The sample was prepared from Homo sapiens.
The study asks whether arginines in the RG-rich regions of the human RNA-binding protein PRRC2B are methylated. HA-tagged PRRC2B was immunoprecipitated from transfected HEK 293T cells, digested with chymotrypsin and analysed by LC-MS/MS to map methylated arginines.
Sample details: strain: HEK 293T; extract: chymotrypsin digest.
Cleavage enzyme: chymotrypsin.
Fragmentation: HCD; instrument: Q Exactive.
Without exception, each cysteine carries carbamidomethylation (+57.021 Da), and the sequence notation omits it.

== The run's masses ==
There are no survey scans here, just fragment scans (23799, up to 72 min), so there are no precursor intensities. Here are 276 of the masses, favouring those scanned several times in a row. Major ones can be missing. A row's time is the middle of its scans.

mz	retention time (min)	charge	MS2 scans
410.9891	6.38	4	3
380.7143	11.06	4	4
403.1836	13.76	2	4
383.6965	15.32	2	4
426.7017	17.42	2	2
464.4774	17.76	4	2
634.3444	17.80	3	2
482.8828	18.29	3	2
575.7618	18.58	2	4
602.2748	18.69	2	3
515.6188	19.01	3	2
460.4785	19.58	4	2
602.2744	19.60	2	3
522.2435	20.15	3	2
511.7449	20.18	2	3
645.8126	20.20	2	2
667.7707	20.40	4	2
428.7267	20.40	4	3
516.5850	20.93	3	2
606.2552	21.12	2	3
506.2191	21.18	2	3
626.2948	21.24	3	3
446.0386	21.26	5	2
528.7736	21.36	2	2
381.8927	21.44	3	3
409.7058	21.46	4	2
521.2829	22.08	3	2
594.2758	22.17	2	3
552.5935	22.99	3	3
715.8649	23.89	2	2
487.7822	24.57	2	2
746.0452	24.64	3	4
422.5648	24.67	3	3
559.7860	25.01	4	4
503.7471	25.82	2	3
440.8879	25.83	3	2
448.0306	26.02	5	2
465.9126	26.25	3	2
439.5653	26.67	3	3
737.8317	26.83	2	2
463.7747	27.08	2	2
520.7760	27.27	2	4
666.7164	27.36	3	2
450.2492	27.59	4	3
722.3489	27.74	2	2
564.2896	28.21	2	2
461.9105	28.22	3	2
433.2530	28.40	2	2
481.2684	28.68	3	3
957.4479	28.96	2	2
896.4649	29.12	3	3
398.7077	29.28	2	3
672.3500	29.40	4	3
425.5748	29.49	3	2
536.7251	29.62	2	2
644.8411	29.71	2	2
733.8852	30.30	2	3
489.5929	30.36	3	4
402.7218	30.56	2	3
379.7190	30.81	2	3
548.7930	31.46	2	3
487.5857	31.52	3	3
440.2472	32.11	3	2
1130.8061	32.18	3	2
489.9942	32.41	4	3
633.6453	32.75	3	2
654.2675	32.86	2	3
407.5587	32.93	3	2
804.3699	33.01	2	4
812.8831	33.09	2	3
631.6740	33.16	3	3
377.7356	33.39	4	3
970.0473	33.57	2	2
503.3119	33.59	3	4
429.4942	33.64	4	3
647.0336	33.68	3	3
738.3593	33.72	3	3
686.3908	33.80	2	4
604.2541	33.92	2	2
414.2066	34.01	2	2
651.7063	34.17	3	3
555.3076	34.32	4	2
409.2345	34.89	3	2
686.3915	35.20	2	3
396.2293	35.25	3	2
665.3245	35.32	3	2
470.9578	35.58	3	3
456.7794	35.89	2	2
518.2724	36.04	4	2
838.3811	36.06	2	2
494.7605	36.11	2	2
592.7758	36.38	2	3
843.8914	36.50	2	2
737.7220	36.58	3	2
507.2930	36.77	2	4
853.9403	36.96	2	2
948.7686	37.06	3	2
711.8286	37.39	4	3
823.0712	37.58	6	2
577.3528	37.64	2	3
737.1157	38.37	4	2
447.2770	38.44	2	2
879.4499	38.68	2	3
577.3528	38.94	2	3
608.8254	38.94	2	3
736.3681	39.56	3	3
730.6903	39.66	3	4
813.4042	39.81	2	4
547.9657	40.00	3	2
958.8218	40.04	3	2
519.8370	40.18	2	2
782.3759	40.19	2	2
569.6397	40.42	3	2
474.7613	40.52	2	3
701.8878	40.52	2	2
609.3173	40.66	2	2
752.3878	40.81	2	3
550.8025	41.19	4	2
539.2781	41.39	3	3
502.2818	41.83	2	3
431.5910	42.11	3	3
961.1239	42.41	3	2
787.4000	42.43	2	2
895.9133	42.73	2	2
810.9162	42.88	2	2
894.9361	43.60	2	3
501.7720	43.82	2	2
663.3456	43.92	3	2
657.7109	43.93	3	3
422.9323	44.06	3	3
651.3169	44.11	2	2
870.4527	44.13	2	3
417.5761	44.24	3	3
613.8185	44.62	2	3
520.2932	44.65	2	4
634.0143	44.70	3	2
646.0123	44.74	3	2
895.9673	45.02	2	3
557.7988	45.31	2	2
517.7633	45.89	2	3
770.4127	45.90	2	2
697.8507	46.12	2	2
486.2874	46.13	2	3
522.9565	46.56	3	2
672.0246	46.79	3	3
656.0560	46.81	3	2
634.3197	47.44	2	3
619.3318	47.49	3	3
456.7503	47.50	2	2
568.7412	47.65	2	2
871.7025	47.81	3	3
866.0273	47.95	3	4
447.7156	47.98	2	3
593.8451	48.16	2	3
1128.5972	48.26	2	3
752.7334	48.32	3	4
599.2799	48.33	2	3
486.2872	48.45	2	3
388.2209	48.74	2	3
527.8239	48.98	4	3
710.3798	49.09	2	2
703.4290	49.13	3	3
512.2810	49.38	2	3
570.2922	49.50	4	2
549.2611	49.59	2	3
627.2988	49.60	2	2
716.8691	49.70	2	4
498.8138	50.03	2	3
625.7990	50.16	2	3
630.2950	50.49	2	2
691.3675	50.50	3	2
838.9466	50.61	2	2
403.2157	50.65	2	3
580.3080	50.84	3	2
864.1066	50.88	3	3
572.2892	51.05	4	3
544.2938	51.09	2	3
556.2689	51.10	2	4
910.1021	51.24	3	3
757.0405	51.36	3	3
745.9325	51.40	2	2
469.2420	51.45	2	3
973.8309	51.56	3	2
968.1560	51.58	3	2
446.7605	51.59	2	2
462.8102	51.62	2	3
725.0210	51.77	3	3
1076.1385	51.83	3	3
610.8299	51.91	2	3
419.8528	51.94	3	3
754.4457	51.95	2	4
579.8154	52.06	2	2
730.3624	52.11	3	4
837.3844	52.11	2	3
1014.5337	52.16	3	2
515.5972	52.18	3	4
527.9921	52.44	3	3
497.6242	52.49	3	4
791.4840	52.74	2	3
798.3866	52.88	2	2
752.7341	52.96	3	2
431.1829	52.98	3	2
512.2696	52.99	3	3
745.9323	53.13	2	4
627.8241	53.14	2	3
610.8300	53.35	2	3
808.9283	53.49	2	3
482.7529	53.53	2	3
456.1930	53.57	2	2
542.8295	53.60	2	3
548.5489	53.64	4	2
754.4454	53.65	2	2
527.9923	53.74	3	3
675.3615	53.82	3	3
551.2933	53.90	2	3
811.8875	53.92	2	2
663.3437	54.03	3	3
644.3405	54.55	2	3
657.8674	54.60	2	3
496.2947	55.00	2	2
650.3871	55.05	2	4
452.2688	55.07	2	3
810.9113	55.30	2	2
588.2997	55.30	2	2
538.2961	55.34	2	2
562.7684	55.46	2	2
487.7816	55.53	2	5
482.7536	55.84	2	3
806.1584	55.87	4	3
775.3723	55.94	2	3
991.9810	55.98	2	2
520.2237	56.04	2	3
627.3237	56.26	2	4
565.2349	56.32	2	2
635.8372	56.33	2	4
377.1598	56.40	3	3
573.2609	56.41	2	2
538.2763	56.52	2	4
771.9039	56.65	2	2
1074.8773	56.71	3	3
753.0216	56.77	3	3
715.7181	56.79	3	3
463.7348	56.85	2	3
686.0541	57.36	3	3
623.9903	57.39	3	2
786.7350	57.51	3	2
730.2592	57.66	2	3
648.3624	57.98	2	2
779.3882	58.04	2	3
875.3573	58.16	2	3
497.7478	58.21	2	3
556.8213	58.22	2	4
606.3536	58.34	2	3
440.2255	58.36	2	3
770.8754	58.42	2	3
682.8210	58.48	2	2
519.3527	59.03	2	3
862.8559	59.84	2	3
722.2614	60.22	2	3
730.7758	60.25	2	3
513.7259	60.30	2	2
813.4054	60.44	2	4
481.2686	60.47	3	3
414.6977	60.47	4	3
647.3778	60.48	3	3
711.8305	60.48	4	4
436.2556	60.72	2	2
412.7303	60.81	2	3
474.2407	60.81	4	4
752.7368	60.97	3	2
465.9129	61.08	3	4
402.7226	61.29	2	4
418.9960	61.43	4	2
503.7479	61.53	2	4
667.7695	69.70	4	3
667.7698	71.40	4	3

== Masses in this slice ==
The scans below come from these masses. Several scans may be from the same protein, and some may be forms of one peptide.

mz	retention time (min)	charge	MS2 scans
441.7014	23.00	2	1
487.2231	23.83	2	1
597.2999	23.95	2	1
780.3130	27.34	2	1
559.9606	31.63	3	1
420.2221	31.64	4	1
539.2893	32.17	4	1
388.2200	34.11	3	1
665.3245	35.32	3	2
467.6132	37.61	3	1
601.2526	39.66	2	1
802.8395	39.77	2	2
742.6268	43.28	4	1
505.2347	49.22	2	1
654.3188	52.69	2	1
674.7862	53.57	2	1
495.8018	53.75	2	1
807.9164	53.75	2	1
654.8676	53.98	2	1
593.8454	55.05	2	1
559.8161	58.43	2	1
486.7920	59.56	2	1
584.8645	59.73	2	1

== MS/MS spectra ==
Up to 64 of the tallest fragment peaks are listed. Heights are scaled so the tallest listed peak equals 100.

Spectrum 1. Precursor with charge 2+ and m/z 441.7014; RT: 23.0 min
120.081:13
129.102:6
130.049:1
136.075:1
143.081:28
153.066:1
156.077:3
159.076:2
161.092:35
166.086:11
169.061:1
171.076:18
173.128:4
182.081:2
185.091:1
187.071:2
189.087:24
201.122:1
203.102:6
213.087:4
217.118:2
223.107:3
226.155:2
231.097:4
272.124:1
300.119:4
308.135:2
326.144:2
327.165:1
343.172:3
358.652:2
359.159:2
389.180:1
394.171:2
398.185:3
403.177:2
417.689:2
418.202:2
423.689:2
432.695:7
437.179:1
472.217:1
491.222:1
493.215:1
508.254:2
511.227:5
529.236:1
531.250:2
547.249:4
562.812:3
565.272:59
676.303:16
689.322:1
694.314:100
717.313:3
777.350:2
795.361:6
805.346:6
Peptide candidates:
- STEGREGF (0.99)
Source protein: Heterogeneous nuclear ribonucleoprotein H2 (HNRNPH2, P55795)
Matched peaks: [(694.31, "y6"), (565.27, "y5"), (161.09, "a2"), (189.09, "b2"), (171.08, "b2-H2O"), (676.30, "y6-H2O"), (120.08, "immonium F"), (166.09, "y1"), (432.70, "precursor-H2O++"), (795.36, "y7"), (203.10, "internal-TE-CO"), (213.09, "internal-TE-H2O"), (300.12, "b3-H2O"), (231.10, "internal-TE"), (343.17, "internal-EGR"), (223.11, "y2"), (398.19, "y7++"), (717.31, "b7"), (159.08, "internal-EG-CO"), (777.35, "y7-H2O"), (508.25, "y4"), (531.25, "b5"), (359.16, "b7++"), (187.07, "internal-EG"), (472.22, "internal-EGRE"), (389.18, "y7-H2O++"), (689.32, "a7"), (169.06, "internal-EG-H2O"), (491.22, "y4-NH3")]

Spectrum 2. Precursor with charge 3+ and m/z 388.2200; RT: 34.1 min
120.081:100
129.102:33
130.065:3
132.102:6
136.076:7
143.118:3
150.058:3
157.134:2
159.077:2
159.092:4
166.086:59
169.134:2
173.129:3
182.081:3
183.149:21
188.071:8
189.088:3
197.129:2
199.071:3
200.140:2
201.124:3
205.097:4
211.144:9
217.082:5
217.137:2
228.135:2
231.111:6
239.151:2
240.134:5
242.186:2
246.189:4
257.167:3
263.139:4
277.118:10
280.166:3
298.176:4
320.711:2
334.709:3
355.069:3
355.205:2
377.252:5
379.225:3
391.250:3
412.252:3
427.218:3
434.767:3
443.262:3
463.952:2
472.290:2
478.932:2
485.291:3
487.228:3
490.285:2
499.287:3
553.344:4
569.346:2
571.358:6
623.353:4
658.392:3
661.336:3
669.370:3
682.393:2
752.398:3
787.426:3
Peptide candidates:
- KQSKVPLSEF (0.95)
Source protein: ATP-dependent RNA helicase DDX18 (DDX18, Q9NVP1)
Matched peaks: [(120.08, "b2-H2O++"), (166.09, "y1"), (183.15, "internal-PL-CO"), (277.12, "y2-H2O"), (211.14, "internal-PL"), (571.36, "b5"), (217.08, "internal-SE"), (240.13, "b2-NH3"), (553.34, "b5-H2O"), (298.18, "internal-PLS"), (201.12, "internal-LS"), (427.22, "internal-PLSE"), (391.25, "b7++"), (334.71, "b6++"), (199.07, "internal-SE-H2O"), (434.77, "b8++"), (189.09, "internal-SE-CO"), (280.17, "internal-PLS-H2O"), (499.29, "b9++"), (443.26, "internal-QSKV"), (173.13, "internal-LS-CO"), (490.29, "b9-H2O++"), (197.13, "internal-VP"), (239.15, "b2-H2O"), (472.29, "b4"), (169.13, "internal-VP-CO"), (228.14, "b4-NH3++")]

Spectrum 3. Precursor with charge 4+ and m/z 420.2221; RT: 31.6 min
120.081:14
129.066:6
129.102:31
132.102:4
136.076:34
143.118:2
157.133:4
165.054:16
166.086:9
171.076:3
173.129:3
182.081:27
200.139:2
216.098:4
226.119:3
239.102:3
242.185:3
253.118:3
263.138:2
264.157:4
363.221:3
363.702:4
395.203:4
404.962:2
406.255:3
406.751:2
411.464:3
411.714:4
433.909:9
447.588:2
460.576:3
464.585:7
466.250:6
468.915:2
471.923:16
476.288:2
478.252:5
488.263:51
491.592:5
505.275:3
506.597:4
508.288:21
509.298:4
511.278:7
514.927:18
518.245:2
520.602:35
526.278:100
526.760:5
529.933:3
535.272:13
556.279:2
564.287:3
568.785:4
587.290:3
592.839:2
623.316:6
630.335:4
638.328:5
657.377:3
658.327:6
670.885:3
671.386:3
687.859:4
Peptide candidates:
- TNAVRDRELDLRGY (0.99)
Source protein: U2 small nuclear ribonucleoprotein A' (SNRPA1, P09661)
Matched peaks: [(526.28, "y13+++"), (488.26, "y12+++"), (136.08, "immonium Y"), (182.08, "y1"), (508.29, "y4"), (464.59, "y11+++"), (511.28, "y8++"), (623.32, "y5"), (638.33, "y10-NH3++"), (395.20, "y3"), (687.86, "y11-NH3++"), (216.10, "b2"), (568.79, "y9++"), (239.10, "y2")]

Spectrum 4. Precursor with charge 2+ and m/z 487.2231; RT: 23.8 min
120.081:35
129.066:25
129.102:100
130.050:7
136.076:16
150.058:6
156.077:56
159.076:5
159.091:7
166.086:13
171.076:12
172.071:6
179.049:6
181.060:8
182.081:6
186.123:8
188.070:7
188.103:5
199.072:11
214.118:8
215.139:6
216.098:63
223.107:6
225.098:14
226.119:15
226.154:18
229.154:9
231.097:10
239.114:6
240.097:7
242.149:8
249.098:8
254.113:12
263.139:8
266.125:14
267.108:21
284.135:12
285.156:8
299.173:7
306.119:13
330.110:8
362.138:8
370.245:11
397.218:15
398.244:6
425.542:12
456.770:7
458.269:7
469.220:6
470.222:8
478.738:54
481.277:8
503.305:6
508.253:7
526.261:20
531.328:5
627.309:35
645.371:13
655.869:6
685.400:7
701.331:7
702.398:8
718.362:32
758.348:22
Peptide candidates:
- TNMTEIQH (0.99)
Source protein: ATP-dependent RNA helicase DDX18 (DDX18, Q9NVP1)
Matched peaks: [(216.10, "b2"), (156.08, "y1"), (627.31, "y5"), (758.35, "y6"), (267.11, "y2-NH3"), (526.26, "y4"), (397.22, "y3"), (266.13, "y2-H2O"), (284.14, "y2"), (199.07, "b2-NH3"), (330.11, "b3-NH3"), (362.14, "internal-MTE"), (508.25, "y4-H2O"), (188.10, "a2")]

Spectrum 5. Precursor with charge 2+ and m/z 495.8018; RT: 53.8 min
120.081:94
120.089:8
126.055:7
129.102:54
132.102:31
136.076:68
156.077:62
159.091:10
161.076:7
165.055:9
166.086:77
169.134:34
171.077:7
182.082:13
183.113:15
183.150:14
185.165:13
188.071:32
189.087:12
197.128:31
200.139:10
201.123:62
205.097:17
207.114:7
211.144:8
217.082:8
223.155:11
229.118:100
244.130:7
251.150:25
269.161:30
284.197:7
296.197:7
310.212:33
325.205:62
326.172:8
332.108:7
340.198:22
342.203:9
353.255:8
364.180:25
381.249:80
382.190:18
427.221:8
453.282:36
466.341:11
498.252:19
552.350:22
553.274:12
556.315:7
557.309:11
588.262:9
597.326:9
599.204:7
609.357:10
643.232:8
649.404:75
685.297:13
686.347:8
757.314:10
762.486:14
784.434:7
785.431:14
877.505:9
Peptide candidates:
- IDLPVLAIH (0.99)
Source protein: ATP-dependent RNA helicase DDX18 (DDX18, Q9NVP1)
Matched peaks: [(229.12, "b2"), (381.25, "internal-PVLA"), (649.40, "y6"), (156.08, "y1"), (325.21, "y6++"), (201.12, "a2"), (453.28, "y4"), (310.21, "internal-LPV"), (269.16, "y2"), (251.15, "y2-H2O"), (552.35, "y5"), (340.20, "y3"), (762.49, "y7"), (342.20, "b3"), (326.17, "internal-DLP"), (284.20, "internal-VLA")]

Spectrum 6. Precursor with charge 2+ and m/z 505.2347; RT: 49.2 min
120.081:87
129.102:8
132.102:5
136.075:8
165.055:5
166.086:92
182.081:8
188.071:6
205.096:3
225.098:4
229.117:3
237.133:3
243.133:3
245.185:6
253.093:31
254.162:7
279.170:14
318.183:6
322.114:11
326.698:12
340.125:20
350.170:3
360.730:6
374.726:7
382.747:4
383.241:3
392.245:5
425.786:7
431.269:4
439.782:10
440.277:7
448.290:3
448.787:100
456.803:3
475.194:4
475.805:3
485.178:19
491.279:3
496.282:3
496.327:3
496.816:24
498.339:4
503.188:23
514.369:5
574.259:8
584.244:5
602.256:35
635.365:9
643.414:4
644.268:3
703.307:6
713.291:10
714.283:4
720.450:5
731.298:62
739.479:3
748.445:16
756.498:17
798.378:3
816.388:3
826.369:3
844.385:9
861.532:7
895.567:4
Peptide candidates:
- DHSYVELF (0.95)
Source protein: Heterogeneous nuclear ribonucleoprotein H2 (HNRNPH2, P55795)
Matched peaks: [(166.09, "y1"), (120.08, "immonium F"), (731.30, "b6"), (602.26, "b5"), (253.09, "b2"), (503.19, "b4"), (340.13, "b3"), (485.18, "b4-H2O"), (279.17, "y2"), (322.11, "b3-H2O"), (713.29, "b6-H2O"), (844.39, "b7"), (574.26, "a5"), (136.08, "immonium Y"), (703.31, "a6"), (584.24, "b5-H2O"), (225.10, "a2"), (475.19, "a4"), (816.39, "a7"), (826.37, "b7-H2O"), (229.12, "internal-VE"), (243.13, "internal-EL"), (350.17, "internal-SYV")]

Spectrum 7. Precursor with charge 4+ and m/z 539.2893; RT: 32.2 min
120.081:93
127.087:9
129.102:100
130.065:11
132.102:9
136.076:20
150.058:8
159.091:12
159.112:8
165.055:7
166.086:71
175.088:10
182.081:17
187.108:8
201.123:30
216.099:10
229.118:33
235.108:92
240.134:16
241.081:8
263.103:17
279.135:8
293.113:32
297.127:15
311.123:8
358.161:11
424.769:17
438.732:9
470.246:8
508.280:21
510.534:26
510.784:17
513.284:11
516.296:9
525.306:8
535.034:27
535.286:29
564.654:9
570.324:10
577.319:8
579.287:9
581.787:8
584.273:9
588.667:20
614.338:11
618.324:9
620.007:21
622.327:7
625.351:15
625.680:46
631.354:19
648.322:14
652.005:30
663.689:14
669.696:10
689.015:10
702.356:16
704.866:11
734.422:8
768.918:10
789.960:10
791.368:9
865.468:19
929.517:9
Peptide candidates:
- DFQKVKLKERQEAEKMF (0.99)
Source protein: U2 small nuclear ribonucleoprotein A' (SNRPA1, P09661)
Matched peaks: [(120.08, "immonium F"), (235.11, "a2"), (166.09, "y1"), (535.29, "precursor-NH3++++ iso1"), (535.03, "precursor-NH3++++"), (510.53, "y16++++"), (620.01, "b15+++"), (588.67, "y14+++"), (631.35, "y15+++"), (865.47, "b14++"), (510.78, "y16++++ iso1"), (263.10, "b2"), (297.13, "y2"), (648.32, "y10++"), (663.69, "b16+++"), (704.87, "y11++"), (768.92, "y12++"), (618.32, "b5"), (584.27, "y9++"), (929.52, "b15++"), (470.25, "y11+++"), (577.32, "b14+++")]

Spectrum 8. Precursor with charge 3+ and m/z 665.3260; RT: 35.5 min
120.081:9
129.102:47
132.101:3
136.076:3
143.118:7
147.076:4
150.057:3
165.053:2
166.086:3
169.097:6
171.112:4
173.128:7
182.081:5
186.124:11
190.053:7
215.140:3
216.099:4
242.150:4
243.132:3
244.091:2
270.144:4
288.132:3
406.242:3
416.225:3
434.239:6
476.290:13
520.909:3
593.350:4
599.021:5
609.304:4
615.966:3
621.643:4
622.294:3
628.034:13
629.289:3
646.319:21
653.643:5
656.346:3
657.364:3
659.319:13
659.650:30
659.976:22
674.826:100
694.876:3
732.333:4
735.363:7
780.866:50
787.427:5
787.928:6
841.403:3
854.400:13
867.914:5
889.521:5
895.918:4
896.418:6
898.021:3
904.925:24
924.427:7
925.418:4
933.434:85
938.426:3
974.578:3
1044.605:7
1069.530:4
Peptide candidates: none found

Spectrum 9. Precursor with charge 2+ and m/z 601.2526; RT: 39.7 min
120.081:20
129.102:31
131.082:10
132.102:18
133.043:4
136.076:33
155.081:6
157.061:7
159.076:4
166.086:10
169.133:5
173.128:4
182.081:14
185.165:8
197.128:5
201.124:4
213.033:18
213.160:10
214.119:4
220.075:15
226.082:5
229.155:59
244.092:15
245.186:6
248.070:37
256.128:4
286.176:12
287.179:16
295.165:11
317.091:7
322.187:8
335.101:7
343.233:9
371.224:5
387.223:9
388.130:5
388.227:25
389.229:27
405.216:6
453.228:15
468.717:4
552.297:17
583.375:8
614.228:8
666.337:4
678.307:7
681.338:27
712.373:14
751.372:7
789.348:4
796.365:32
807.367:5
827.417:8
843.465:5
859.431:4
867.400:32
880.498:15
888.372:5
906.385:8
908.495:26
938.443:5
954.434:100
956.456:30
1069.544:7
Peptide candidates:
- SCSADEVMRF (0.99)
Source protein: Heterogeneous nuclear ribonucleoprotein H2 (HNRNPH2, P55795)
Matched peaks: [(954.43, "y8"), (248.07, "b2"), (867.40, "y7"), (796.37, "y6"), (681.34, "y5"), (120.08, "immonium F"), (552.30, "y4"), (453.23, "y3"), (220.08, "a2"), (166.09, "y1"), (322.19, "y2"), (335.10, "b3"), (317.09, "b3-H2O"), (388.13, "b4-H2O"), (133.04, "immonium C(cam)"), (468.72, "y8-H2O++")]

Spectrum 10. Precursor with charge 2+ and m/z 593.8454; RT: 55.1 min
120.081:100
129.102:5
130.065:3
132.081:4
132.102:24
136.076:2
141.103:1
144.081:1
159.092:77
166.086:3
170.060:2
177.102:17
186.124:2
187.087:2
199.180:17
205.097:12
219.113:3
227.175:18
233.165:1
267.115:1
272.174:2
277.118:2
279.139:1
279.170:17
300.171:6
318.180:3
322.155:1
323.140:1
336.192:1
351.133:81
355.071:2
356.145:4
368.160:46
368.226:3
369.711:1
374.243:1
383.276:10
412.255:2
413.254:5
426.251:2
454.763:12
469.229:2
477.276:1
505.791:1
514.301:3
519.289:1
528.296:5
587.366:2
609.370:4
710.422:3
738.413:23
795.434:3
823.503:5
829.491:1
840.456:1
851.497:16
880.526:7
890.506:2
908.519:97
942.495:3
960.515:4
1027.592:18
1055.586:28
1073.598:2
Peptide candidates:
- ILRPEELGFL (0.99)
Source protein: ATP-dependent RNA helicase DDX18 (DDX18, Q9NVP1)
Matched peaks: [(120.08, "immonium F"), (908.52, "b8"), (1055.59, "b9"), (132.10, "y1"), (738.41, "b6"), (227.18, "b2"), (1027.59, "a9"), (279.17, "y2"), (177.10, "internal-GF-CO"), (199.18, "a2"), (851.50, "b7"), (205.10, "internal-GF"), (454.76, "b8++"), (383.28, "b3"), (880.53, "a8"), (823.50, "a7"), (528.30, "b9++"), (960.52, "y8"), (356.15, "internal-PEE"), (609.37, "b5"), (710.42, "a6"), (942.50, "y8-H2O"), (318.18, "y3-H2O"), (1073.60, "y9"), (890.51, "b8-H2O"), (426.25, "b7++"), (469.23, "internal-PEEL"), (519.29, "b9-H2O++"), (336.19, "y3"), (369.71, "b6++")]

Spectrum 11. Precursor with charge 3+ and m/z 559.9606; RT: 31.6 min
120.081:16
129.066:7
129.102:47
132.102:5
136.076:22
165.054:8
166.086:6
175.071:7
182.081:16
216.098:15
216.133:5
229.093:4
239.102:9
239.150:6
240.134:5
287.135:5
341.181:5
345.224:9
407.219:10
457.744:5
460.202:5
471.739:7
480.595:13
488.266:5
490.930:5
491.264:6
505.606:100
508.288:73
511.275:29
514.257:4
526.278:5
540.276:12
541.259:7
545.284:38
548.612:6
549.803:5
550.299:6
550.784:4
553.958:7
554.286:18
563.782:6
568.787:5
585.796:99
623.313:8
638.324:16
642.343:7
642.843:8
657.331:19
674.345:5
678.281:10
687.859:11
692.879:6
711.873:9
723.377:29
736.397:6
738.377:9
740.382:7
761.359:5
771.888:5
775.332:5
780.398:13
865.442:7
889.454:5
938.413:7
Same neutral mass as scan 3, in a different charge state and at about the same time. Shared peaks include scan 3's y1, y2, y4, y5, y8++, y9++, y12+++ and y13+++.
Peptide candidates:
- TNAVRDRELDLRGY (0.99)
Source protein: U2 small nuclear ribonucleoprotein A' (SNRPA1, P09661)
Matched peaks: [(585.80, "b10++"), (508.29, "y4"), (723.38, "y12-NH3++"), (511.28, "y8++"), (136.08, "immonium Y"), (657.33, "b6"), (554.29, "precursor-NH3+++"), (638.32, "y10-NH3++"), (182.08, "y1"), (216.10, "b2"), (780.40, "y13-NH3++"), (687.86, "y11-NH3++"), (407.22, "b7++"), (711.87, "b12-NH3++"), (239.10, "y2"), (623.31, "y5"), (642.84, "b11++ iso1"), (553.96, "precursor-H2O+++"), (471.74, "b8++"), (865.44, "y7"), (642.34, "b11++"), (740.38, "b13-NH3++"), (736.40, "y6"), (491.26, "y4-NH3"), (287.14, "b3"), (568.79, "y9++"), (526.28, "y13+++"), (488.27, "y12+++")]

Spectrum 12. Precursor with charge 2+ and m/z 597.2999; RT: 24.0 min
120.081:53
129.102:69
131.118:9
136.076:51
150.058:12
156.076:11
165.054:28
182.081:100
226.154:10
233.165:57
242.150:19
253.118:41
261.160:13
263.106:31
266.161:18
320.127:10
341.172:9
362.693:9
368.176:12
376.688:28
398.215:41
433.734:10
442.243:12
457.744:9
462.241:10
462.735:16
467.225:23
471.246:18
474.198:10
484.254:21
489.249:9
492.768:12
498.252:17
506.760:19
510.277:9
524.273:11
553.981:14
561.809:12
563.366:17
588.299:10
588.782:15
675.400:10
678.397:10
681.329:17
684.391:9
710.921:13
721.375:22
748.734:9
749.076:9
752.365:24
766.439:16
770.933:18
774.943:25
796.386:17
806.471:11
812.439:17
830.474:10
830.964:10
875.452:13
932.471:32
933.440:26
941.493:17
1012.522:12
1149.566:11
Peptide candidates:
- FLHKSAQEAY (0.95)
Source protein: ATP-dependent RNA helicase DDX18 (DDX18, Q9NVP1)
Matched peaks: [(182.08, "y1"), (233.17, "a2"), (120.08, "immonium F"), (136.08, "immonium Y"), (398.22, "b3"), (253.12, "y2"), (933.44, "y8"), (467.23, "y8++"), (506.76, "b9++"), (266.16, "internal-HK"), (471.25, "b8++"), (796.39, "y7"), (498.25, "b9-NH3++"), (812.44, "b7"), (941.49, "b8"), (462.74, "b8-NH3++"), (588.78, "precursor-NH3++"), (261.16, "b2"), (1012.52, "b9"), (588.30, "precursor-H2O++"), (462.24, "b8-H2O++"), (684.39, "b6")]

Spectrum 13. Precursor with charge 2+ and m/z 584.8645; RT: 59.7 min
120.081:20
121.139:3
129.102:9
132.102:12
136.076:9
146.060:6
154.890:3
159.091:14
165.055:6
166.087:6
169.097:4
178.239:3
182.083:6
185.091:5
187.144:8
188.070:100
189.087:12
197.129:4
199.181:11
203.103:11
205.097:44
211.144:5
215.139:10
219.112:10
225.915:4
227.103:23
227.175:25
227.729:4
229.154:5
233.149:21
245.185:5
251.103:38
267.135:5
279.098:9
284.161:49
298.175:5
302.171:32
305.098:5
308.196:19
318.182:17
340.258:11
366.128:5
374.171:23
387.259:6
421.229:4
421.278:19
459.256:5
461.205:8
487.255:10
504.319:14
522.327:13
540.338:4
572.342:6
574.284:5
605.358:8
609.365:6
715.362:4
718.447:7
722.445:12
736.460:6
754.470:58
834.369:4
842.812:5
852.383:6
Peptide candidates:
- TSLIPPILTTL (0.98)
Source protein: NADH-ubiquinone oxidoreductase chain 5 (MT-ND5, P03915)
Matched peaks: [(754.47, "y7"), (284.16, "b3-H2O"), (302.17, "b3"), (233.15, "y2"), (421.28, "internal-LIPP"), (308.20, "internal-IPP"), (522.33, "internal-PPILT"), (132.10, "y1"), (189.09, "b2"), (722.45, "b7"), (215.14, "y2-H2O"), (609.37, "b6"), (736.46, "y7-H2O")]

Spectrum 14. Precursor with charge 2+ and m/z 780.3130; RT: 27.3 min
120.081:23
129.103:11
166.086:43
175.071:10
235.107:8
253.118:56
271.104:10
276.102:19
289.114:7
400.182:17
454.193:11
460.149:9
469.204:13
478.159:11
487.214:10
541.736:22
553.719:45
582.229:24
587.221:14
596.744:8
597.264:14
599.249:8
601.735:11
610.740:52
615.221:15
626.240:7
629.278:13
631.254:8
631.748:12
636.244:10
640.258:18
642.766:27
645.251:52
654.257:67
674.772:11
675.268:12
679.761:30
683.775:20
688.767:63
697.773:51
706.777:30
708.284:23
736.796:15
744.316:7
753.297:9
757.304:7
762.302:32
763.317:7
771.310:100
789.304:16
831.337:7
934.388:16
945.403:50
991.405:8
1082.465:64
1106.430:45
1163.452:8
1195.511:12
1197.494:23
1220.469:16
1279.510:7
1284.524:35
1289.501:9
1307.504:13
Peptide candidates:
- SGMSDHRYGDGGSSF (0.99)
Source protein: Heterogeneous nuclear ribonucleoprotein H2 (HNRNPH2, P55795)
Matched peaks: [(654.26, "b13++"), (1082.47, "y10"), (688.77, "b14-H2O++"), (253.12, "y2"), (610.74, "b12++"), (645.25, "b13-H2O++"), (697.77, "b14++"), (945.40, "y9"), (553.72, "b10++"), (1106.43, "b10"), (166.09, "y1"), (1284.52, "y12"), (642.77, "y12++"), (582.23, "b11++"), (120.08, "immonium F"), (708.28, "y13++"), (1197.49, "y11"), (541.74, "y10++"), (276.10, "b3"), (1220.47, "b12"), (934.39, "b8"), (789.30, "y8"), (736.80, "y14++"), (615.22, "b6"), (587.22, "a6"), (1307.50, "b13"), (601.74, "b12-H2O++"), (478.16, "b5"), (454.19, "y5"), (175.07, "internal-SS"), (1289.50, "b13-H2O"), (460.15, "b5-H2O"), (1163.45, "b11"), (991.41, "b9"), (235.11, "y2-H2O"), (599.25, "y11++"), (1279.51, "a13"), (626.24, "y7"), (289.11, "internal-GGSS")]

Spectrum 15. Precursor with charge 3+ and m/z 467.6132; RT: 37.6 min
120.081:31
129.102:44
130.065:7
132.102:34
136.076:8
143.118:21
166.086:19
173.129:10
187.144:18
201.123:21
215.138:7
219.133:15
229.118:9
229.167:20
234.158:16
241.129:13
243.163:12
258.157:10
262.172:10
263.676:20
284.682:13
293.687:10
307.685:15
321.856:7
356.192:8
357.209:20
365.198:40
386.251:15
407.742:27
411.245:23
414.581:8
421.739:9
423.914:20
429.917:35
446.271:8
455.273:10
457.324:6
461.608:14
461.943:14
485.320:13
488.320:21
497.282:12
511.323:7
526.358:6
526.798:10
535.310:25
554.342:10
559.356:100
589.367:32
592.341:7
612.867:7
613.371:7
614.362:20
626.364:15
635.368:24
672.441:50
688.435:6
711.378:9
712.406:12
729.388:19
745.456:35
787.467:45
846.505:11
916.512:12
Peptide candidates:
- TRKVEDLARISL (0.99)
Source protein: ATP-dependent RNA helicase DDX18 (DDX18, Q9NVP1)
Matched peaks: [(559.36, "y5"), (672.44, "y6"), (787.47, "y7"), (365.20, "b6++"), (132.10, "y1"), (535.31, "b9++"), (635.37, "b11++"), (488.32, "y4"), (201.12, "y2-H2O"), (614.36, "b5"), (729.39, "b6"), (234.16, "b4-H2O++"), (219.13, "y2"), (307.69, "b5++"), (386.25, "b3"), (626.36, "b11-H2O++"), (461.94, "precursor-H2O+++ iso1"), (461.61, "precursor-H2O+++"), (241.13, "b2-NH3"), (485.32, "b4"), (916.51, "y8"), (243.16, "b4++"), (258.16, "b2"), (526.80, "b9-NH3++"), (421.74, "b7++"), (711.38, "b6-H2O"), (229.12, "internal-VE"), (356.19, "b6-H2O++"), (457.32, "a4")]

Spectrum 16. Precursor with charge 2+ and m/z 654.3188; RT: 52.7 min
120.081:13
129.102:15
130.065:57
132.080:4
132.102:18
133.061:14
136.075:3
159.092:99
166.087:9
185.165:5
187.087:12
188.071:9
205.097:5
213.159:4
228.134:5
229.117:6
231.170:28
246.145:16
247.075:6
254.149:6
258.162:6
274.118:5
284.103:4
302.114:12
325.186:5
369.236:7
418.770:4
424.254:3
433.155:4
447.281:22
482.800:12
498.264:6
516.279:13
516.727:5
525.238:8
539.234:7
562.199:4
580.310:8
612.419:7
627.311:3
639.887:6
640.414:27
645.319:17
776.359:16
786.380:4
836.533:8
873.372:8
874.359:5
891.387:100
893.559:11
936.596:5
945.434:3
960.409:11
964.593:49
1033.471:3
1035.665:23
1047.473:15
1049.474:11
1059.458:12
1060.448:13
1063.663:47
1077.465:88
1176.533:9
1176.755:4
Peptide candidates:
- KSNSVEMDWVL (0.99)
Source protein: Heterogeneous nuclear ribonucleoprotein H2 (HNRNPH2, P55795)
Matched peaks: [(891.39, "b8"), (159.09, "immonium W"), (1077.47, "b9"), (231.17, "y2"), (132.10, "y1"), (645.32, "b6"), (776.36, "b7"), (516.28, "b5"), (1060.45, "b9-NH3"), (1059.46, "b9-H2O"), (302.11, "internal-DW"), (1049.47, "a9"), (1176.53, "b10"), (873.37, "b8-H2O"), (539.23, "b9++"), (229.12, "internal-VE"), (498.26, "b5-H2O"), (247.08, "internal-MD"), (274.12, "internal-DW-CO"), (874.36, "b8-NH3"), (213.16, "y2-H2O"), (433.16, "internal-MDW"), (562.20, "internal-EMDW"), (627.31, "b6-H2O")]

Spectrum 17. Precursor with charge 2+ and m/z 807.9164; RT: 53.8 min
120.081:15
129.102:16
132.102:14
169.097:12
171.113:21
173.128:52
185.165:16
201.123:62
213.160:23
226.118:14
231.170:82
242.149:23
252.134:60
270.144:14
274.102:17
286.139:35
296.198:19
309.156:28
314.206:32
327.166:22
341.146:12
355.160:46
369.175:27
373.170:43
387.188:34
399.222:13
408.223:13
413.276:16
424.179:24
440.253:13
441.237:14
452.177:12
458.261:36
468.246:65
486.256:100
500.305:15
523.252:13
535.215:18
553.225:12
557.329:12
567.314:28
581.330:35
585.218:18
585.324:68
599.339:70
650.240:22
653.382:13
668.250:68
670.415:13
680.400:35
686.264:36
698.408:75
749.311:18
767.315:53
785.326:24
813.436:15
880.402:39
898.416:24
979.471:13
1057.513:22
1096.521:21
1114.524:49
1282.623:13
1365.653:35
Peptide candidates: no reliable match

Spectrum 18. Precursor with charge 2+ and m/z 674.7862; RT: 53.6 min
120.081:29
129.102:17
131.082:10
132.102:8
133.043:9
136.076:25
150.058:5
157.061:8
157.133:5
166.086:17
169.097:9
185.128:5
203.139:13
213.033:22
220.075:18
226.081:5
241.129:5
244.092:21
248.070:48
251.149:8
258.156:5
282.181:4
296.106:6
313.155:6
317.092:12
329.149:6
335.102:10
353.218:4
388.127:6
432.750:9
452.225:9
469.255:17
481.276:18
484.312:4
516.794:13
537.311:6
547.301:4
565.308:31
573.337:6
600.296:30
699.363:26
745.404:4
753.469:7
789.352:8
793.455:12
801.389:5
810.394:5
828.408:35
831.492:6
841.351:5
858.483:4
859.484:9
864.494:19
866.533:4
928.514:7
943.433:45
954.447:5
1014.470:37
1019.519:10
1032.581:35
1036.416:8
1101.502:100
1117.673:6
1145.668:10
Compared with scan 9, this peptide measures about 147.07 Da heavier. The peaks in common include that scan's b2, b3 and y1. Moved by the same mass: that scan's y2 to 469.26 (y3 here), y3 to 600.30 (y4 here), y4 to 699.36 (y5 here), y5 to 828.41 (y6 here), y6 to 943.43 (y7 here).
Peptide candidates:
- SCSADEVMRFF (0.99)
Source protein: Heterogeneous nuclear ribonucleoprotein H2 (HNRNPH2, P55795)
Matched peaks: [(1101.50, "y9"), (248.07, "b2"), (943.43, "y7"), (1014.47, "y8"), (828.41, "y6"), (600.30, "y4"), (120.08, "immonium F"), (699.36, "y5"), (220.08, "a2"), (166.09, "y1"), (469.26, "y3"), (317.09, "b3-H2O"), (335.10, "b3"), (452.23, "y3-NH3"), (133.04, "immonium C(cam)"), (1036.42, "b9"), (313.16, "y2"), (388.13, "b4-H2O"), (810.39, "y6-H2O")]

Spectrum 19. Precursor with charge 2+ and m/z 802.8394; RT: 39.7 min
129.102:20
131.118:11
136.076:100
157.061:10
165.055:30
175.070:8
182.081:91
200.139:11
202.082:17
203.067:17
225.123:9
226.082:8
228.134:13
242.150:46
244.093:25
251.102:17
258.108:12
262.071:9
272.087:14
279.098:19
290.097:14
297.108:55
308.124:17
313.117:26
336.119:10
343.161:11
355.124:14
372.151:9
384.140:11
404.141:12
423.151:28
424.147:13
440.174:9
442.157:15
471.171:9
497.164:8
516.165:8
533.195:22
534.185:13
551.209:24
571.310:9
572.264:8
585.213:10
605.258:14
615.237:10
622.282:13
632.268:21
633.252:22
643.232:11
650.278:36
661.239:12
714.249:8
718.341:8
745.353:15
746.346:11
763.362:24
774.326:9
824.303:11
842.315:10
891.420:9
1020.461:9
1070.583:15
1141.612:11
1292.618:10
Peptide candidates:
- SGYDQVLQENSSDY (0.99)
Source protein: Heterogeneous nuclear ribonucleoprotein H2 (HNRNPH2, P55795)
Matched peaks: [(136.08, "immonium Y"), (182.08, "y1"), (297.11, "y2"), (242.15, "internal-LQ"), (650.28, "b6"), (423.15, "b4"), (244.09, "internal-DQ"), (763.36, "b7"), (551.21, "b5"), (533.20, "b5-H2O"), (633.25, "b6-NH3"), (632.27, "b6-H2O"), (279.10, "y2-H2O"), (203.07, "internal-SD"), (202.08, "internal-NS"), (308.12, "b3"), (745.35, "b7-H2O"), (272.09, "internal-SSD-H2O"), (290.10, "internal-SSD"), (228.13, "internal-QV"), (534.19, "b5-NH3"), (622.28, "a6"), (258.11, "internal-QE"), (404.14, "internal-NSSD"), (384.14, "y3"), (200.14, "internal-QV-CO"), (824.30, "y7-H2O"), (343.16, "internal-DQV"), (336.12, "internal-GYD"), (157.06, "internal-SS-H2O"), (585.21, "y5"), (842.32, "y7"), (1020.46, "b9"), (471.17, "y4"), (891.42, "b8"), (372.15, "internal-QEN"), (175.07, "internal-SS")]

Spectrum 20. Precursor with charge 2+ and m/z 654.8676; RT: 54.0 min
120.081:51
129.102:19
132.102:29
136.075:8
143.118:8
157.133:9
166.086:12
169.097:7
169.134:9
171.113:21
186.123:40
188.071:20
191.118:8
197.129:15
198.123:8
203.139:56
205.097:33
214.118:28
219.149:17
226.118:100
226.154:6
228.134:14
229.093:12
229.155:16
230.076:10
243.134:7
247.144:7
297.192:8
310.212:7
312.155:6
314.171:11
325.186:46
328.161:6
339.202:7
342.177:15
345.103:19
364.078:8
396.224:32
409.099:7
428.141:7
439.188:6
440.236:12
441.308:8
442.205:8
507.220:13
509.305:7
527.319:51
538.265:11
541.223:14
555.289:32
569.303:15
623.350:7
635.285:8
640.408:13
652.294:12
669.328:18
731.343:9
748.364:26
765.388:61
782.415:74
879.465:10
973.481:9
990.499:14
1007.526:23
Peptide candidates:
- NVNNLNLPQVAL (0.99)
Source protein: ATP-dependent RNA helicase DDX18 (DDX18, Q9NVP1)
Matched peaks: [(226.12, "internal-PQ"), (782.42, "b7"), (765.39, "b7-NH3"), (203.14, "y2"), (527.32, "y5"), (325.19, "internal-NLP"), (186.12, "a2"), (555.29, "b5"), (396.22, "internal-PQVA"), (132.10, "y1"), (214.12, "b2"), (1007.53, "b9"), (171.11, "internal-VA"), (669.33, "b6"), (342.18, "internal-NNL"), (228.13, "internal-NL"), (990.50, "b9-NH3"), (640.41, "y6"), (229.09, "internal-NN"), (538.27, "b5-NH3"), (879.47, "b8"), (143.12, "internal-VA-CO"), (442.21, "b4"), (198.12, "internal-PQ-CO"), (339.20, "internal-LPQ"), (328.16, "b3")]

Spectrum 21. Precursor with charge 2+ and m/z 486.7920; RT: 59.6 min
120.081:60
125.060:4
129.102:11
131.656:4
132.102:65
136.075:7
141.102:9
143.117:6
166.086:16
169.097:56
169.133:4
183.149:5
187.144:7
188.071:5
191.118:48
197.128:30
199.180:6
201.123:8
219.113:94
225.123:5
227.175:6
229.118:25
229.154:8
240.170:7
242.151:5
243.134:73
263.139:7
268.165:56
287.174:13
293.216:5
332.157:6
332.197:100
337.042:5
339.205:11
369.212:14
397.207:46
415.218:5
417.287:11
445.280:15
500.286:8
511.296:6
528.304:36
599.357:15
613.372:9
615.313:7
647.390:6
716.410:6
Peptide candidates:
- AFLIPAVEL (0.85)
Source protein: ATP-dependent RNA helicase DDX18 (DDX18, Q9NVP1)
Matched peaks: [(332.20, "b3"), (219.11, "b2"), (243.13, "y2-H2O"), (132.10, "y1"), (120.08, "immonium F"), (169.10, "internal-PA"), (268.17, "internal-PAV"), (191.12, "a2"), (397.21, "internal-PAVE"), (528.30, "y5"), (229.12, "internal-VE"), (445.28, "b4"), (417.29, "a4"), (141.10, "internal-PA-CO"), (613.37, "b6"), (201.12, "internal-VE-CO"), (199.18, "internal-LI-CO"), (227.18, "internal-LI")]

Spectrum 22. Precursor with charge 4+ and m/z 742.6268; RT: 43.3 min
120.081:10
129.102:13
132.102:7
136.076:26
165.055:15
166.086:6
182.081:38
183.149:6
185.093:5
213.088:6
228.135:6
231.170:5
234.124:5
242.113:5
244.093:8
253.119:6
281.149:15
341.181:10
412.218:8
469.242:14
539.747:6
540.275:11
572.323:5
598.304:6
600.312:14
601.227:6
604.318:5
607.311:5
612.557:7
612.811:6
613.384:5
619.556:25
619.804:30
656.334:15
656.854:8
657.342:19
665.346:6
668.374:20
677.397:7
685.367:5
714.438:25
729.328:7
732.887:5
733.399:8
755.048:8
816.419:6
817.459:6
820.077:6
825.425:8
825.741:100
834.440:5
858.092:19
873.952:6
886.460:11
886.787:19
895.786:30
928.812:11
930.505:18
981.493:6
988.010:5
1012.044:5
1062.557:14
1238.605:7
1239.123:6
Peptide candidates:
- PDSWDKDVYPEPPRRTPVQPNPIVY selected as M+2 (0.90)
Source protein: NADH dehydrogenase [ubiquinone] 1 beta subcomplex subunit 10 (NDUFB10, O96000)
Matched peaks: [(825.74, "b21+++"), (182.08, "y1"), (895.79, "b23+++"), (136.08, "immonium Y"), (858.09, "b22+++"), (930.51, "y16++"), (281.15, "y2"), (928.81, "b24+++"), (729.33, "b6"), (601.23, "b5"), (213.09, "b2"), (817.46, "y14++"), (1012.04, "y17++"), (185.09, "a2")]

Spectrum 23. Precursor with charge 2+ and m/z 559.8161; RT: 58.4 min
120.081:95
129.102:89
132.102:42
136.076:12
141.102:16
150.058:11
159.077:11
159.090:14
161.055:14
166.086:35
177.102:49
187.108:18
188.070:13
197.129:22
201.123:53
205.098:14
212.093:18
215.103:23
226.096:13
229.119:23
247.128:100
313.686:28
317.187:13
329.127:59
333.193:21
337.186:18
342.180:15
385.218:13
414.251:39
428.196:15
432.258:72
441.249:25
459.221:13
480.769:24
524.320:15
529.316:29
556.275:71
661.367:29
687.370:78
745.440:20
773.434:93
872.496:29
Peptide candidates:
- GFKVPPFVDL (0.99)
Source protein: ATP-dependent RNA helicase DDX18 (DDX18, Q9NVP1)
Matched peaks: [(247.13, "y2"), (120.08, "immonium F"), (773.43, "b7"), (687.37, "y6"), (432.26, "b4"), (556.28, "internal-PPFVD"), (177.10, "a2"), (132.10, "y1"), (414.25, "b4-H2O"), (872.50, "b8"), (529.32, "b5"), (313.69, "b6++"), (441.25, "internal-VPPF"), (229.12, "y2-H2O"), (215.10, "internal-VD"), (197.13, "internal-VP"), (333.19, "b3"), (745.44, "a7"), (187.11, "internal-VD-CO"), (342.18, "internal-PPF"), (205.10, "b2"), (459.22, "internal-PFVD")]

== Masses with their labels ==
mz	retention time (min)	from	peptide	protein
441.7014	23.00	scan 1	STEGREGF	HNRNPH2
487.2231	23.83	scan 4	TNMTEIQH	DDX18
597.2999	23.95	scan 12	FLHKSAQEAY	DDX18
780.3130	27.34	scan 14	SGMSDHRYGDGGSSF	HNRNPH2
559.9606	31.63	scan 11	TNAVRDRELDLRGY	SNRPA1
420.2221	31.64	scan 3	TNAVRDRELDLRGY	SNRPA1
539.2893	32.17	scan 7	DFQKVKLKERQEAEKMF	SNRPA1
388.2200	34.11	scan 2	KQSKVPLSEF	DDX18
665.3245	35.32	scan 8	unknown	-
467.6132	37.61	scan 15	TRKVEDLARISL	DDX18
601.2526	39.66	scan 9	SCSADEVMRF	HNRNPH2
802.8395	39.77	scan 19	SGYDQVLQENSSDY	HNRNPH2
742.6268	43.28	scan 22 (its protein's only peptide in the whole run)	PDSWDKDVYPEPPRRTPVQPNPIVY selected as M+2	NDUFB10 (rests on one peptide)
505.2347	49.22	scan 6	DHSYVELF	HNRNPH2
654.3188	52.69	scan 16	KSNSVEMDWVL	HNRNPH2
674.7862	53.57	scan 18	SCSADEVMRFF	HNRNPH2
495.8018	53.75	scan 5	IDLPVLAIH	DDX18
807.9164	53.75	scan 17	unknown	-
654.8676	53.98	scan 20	NVNNLNLPQVAL	DDX18
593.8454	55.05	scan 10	ILRPEELGFL	DDX18
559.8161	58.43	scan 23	GFKVPPFVDL	DDX18
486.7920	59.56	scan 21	AFLIPAVEL	DDX18
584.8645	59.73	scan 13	TSLIPPILTTL	MT-ND5

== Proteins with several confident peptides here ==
- Scans 1, 6, 9, 14, 16, 18 and 19: 7 peptides of Heterogeneous nuclear ribonucleoprotein H2 (HNRNPH2, P55795). These scans cover residues 4-11, 21-31, 87-97, 269-283, 373-380 and 431-444 of its 449 residues.
- Scans 2, 4, 5, 10, 12, 15, 20, 21 and 23: 9 peptides of ATP-dependent RNA helicase DDX18 (DDX18, Q9NVP1). These scans cover residues 200-207, 232-240, 368-379, 448-456, 529-538, 542-551, 574-583, 600-611 and 614-623 of its 670 residues.
- Scans 3, 7 and 11: 2 peptides of U2 small nuclear ribonucleoprotein A' (SNRPA1, P09661). These scans cover residues 16-29 and 146-162 of its 255 residues.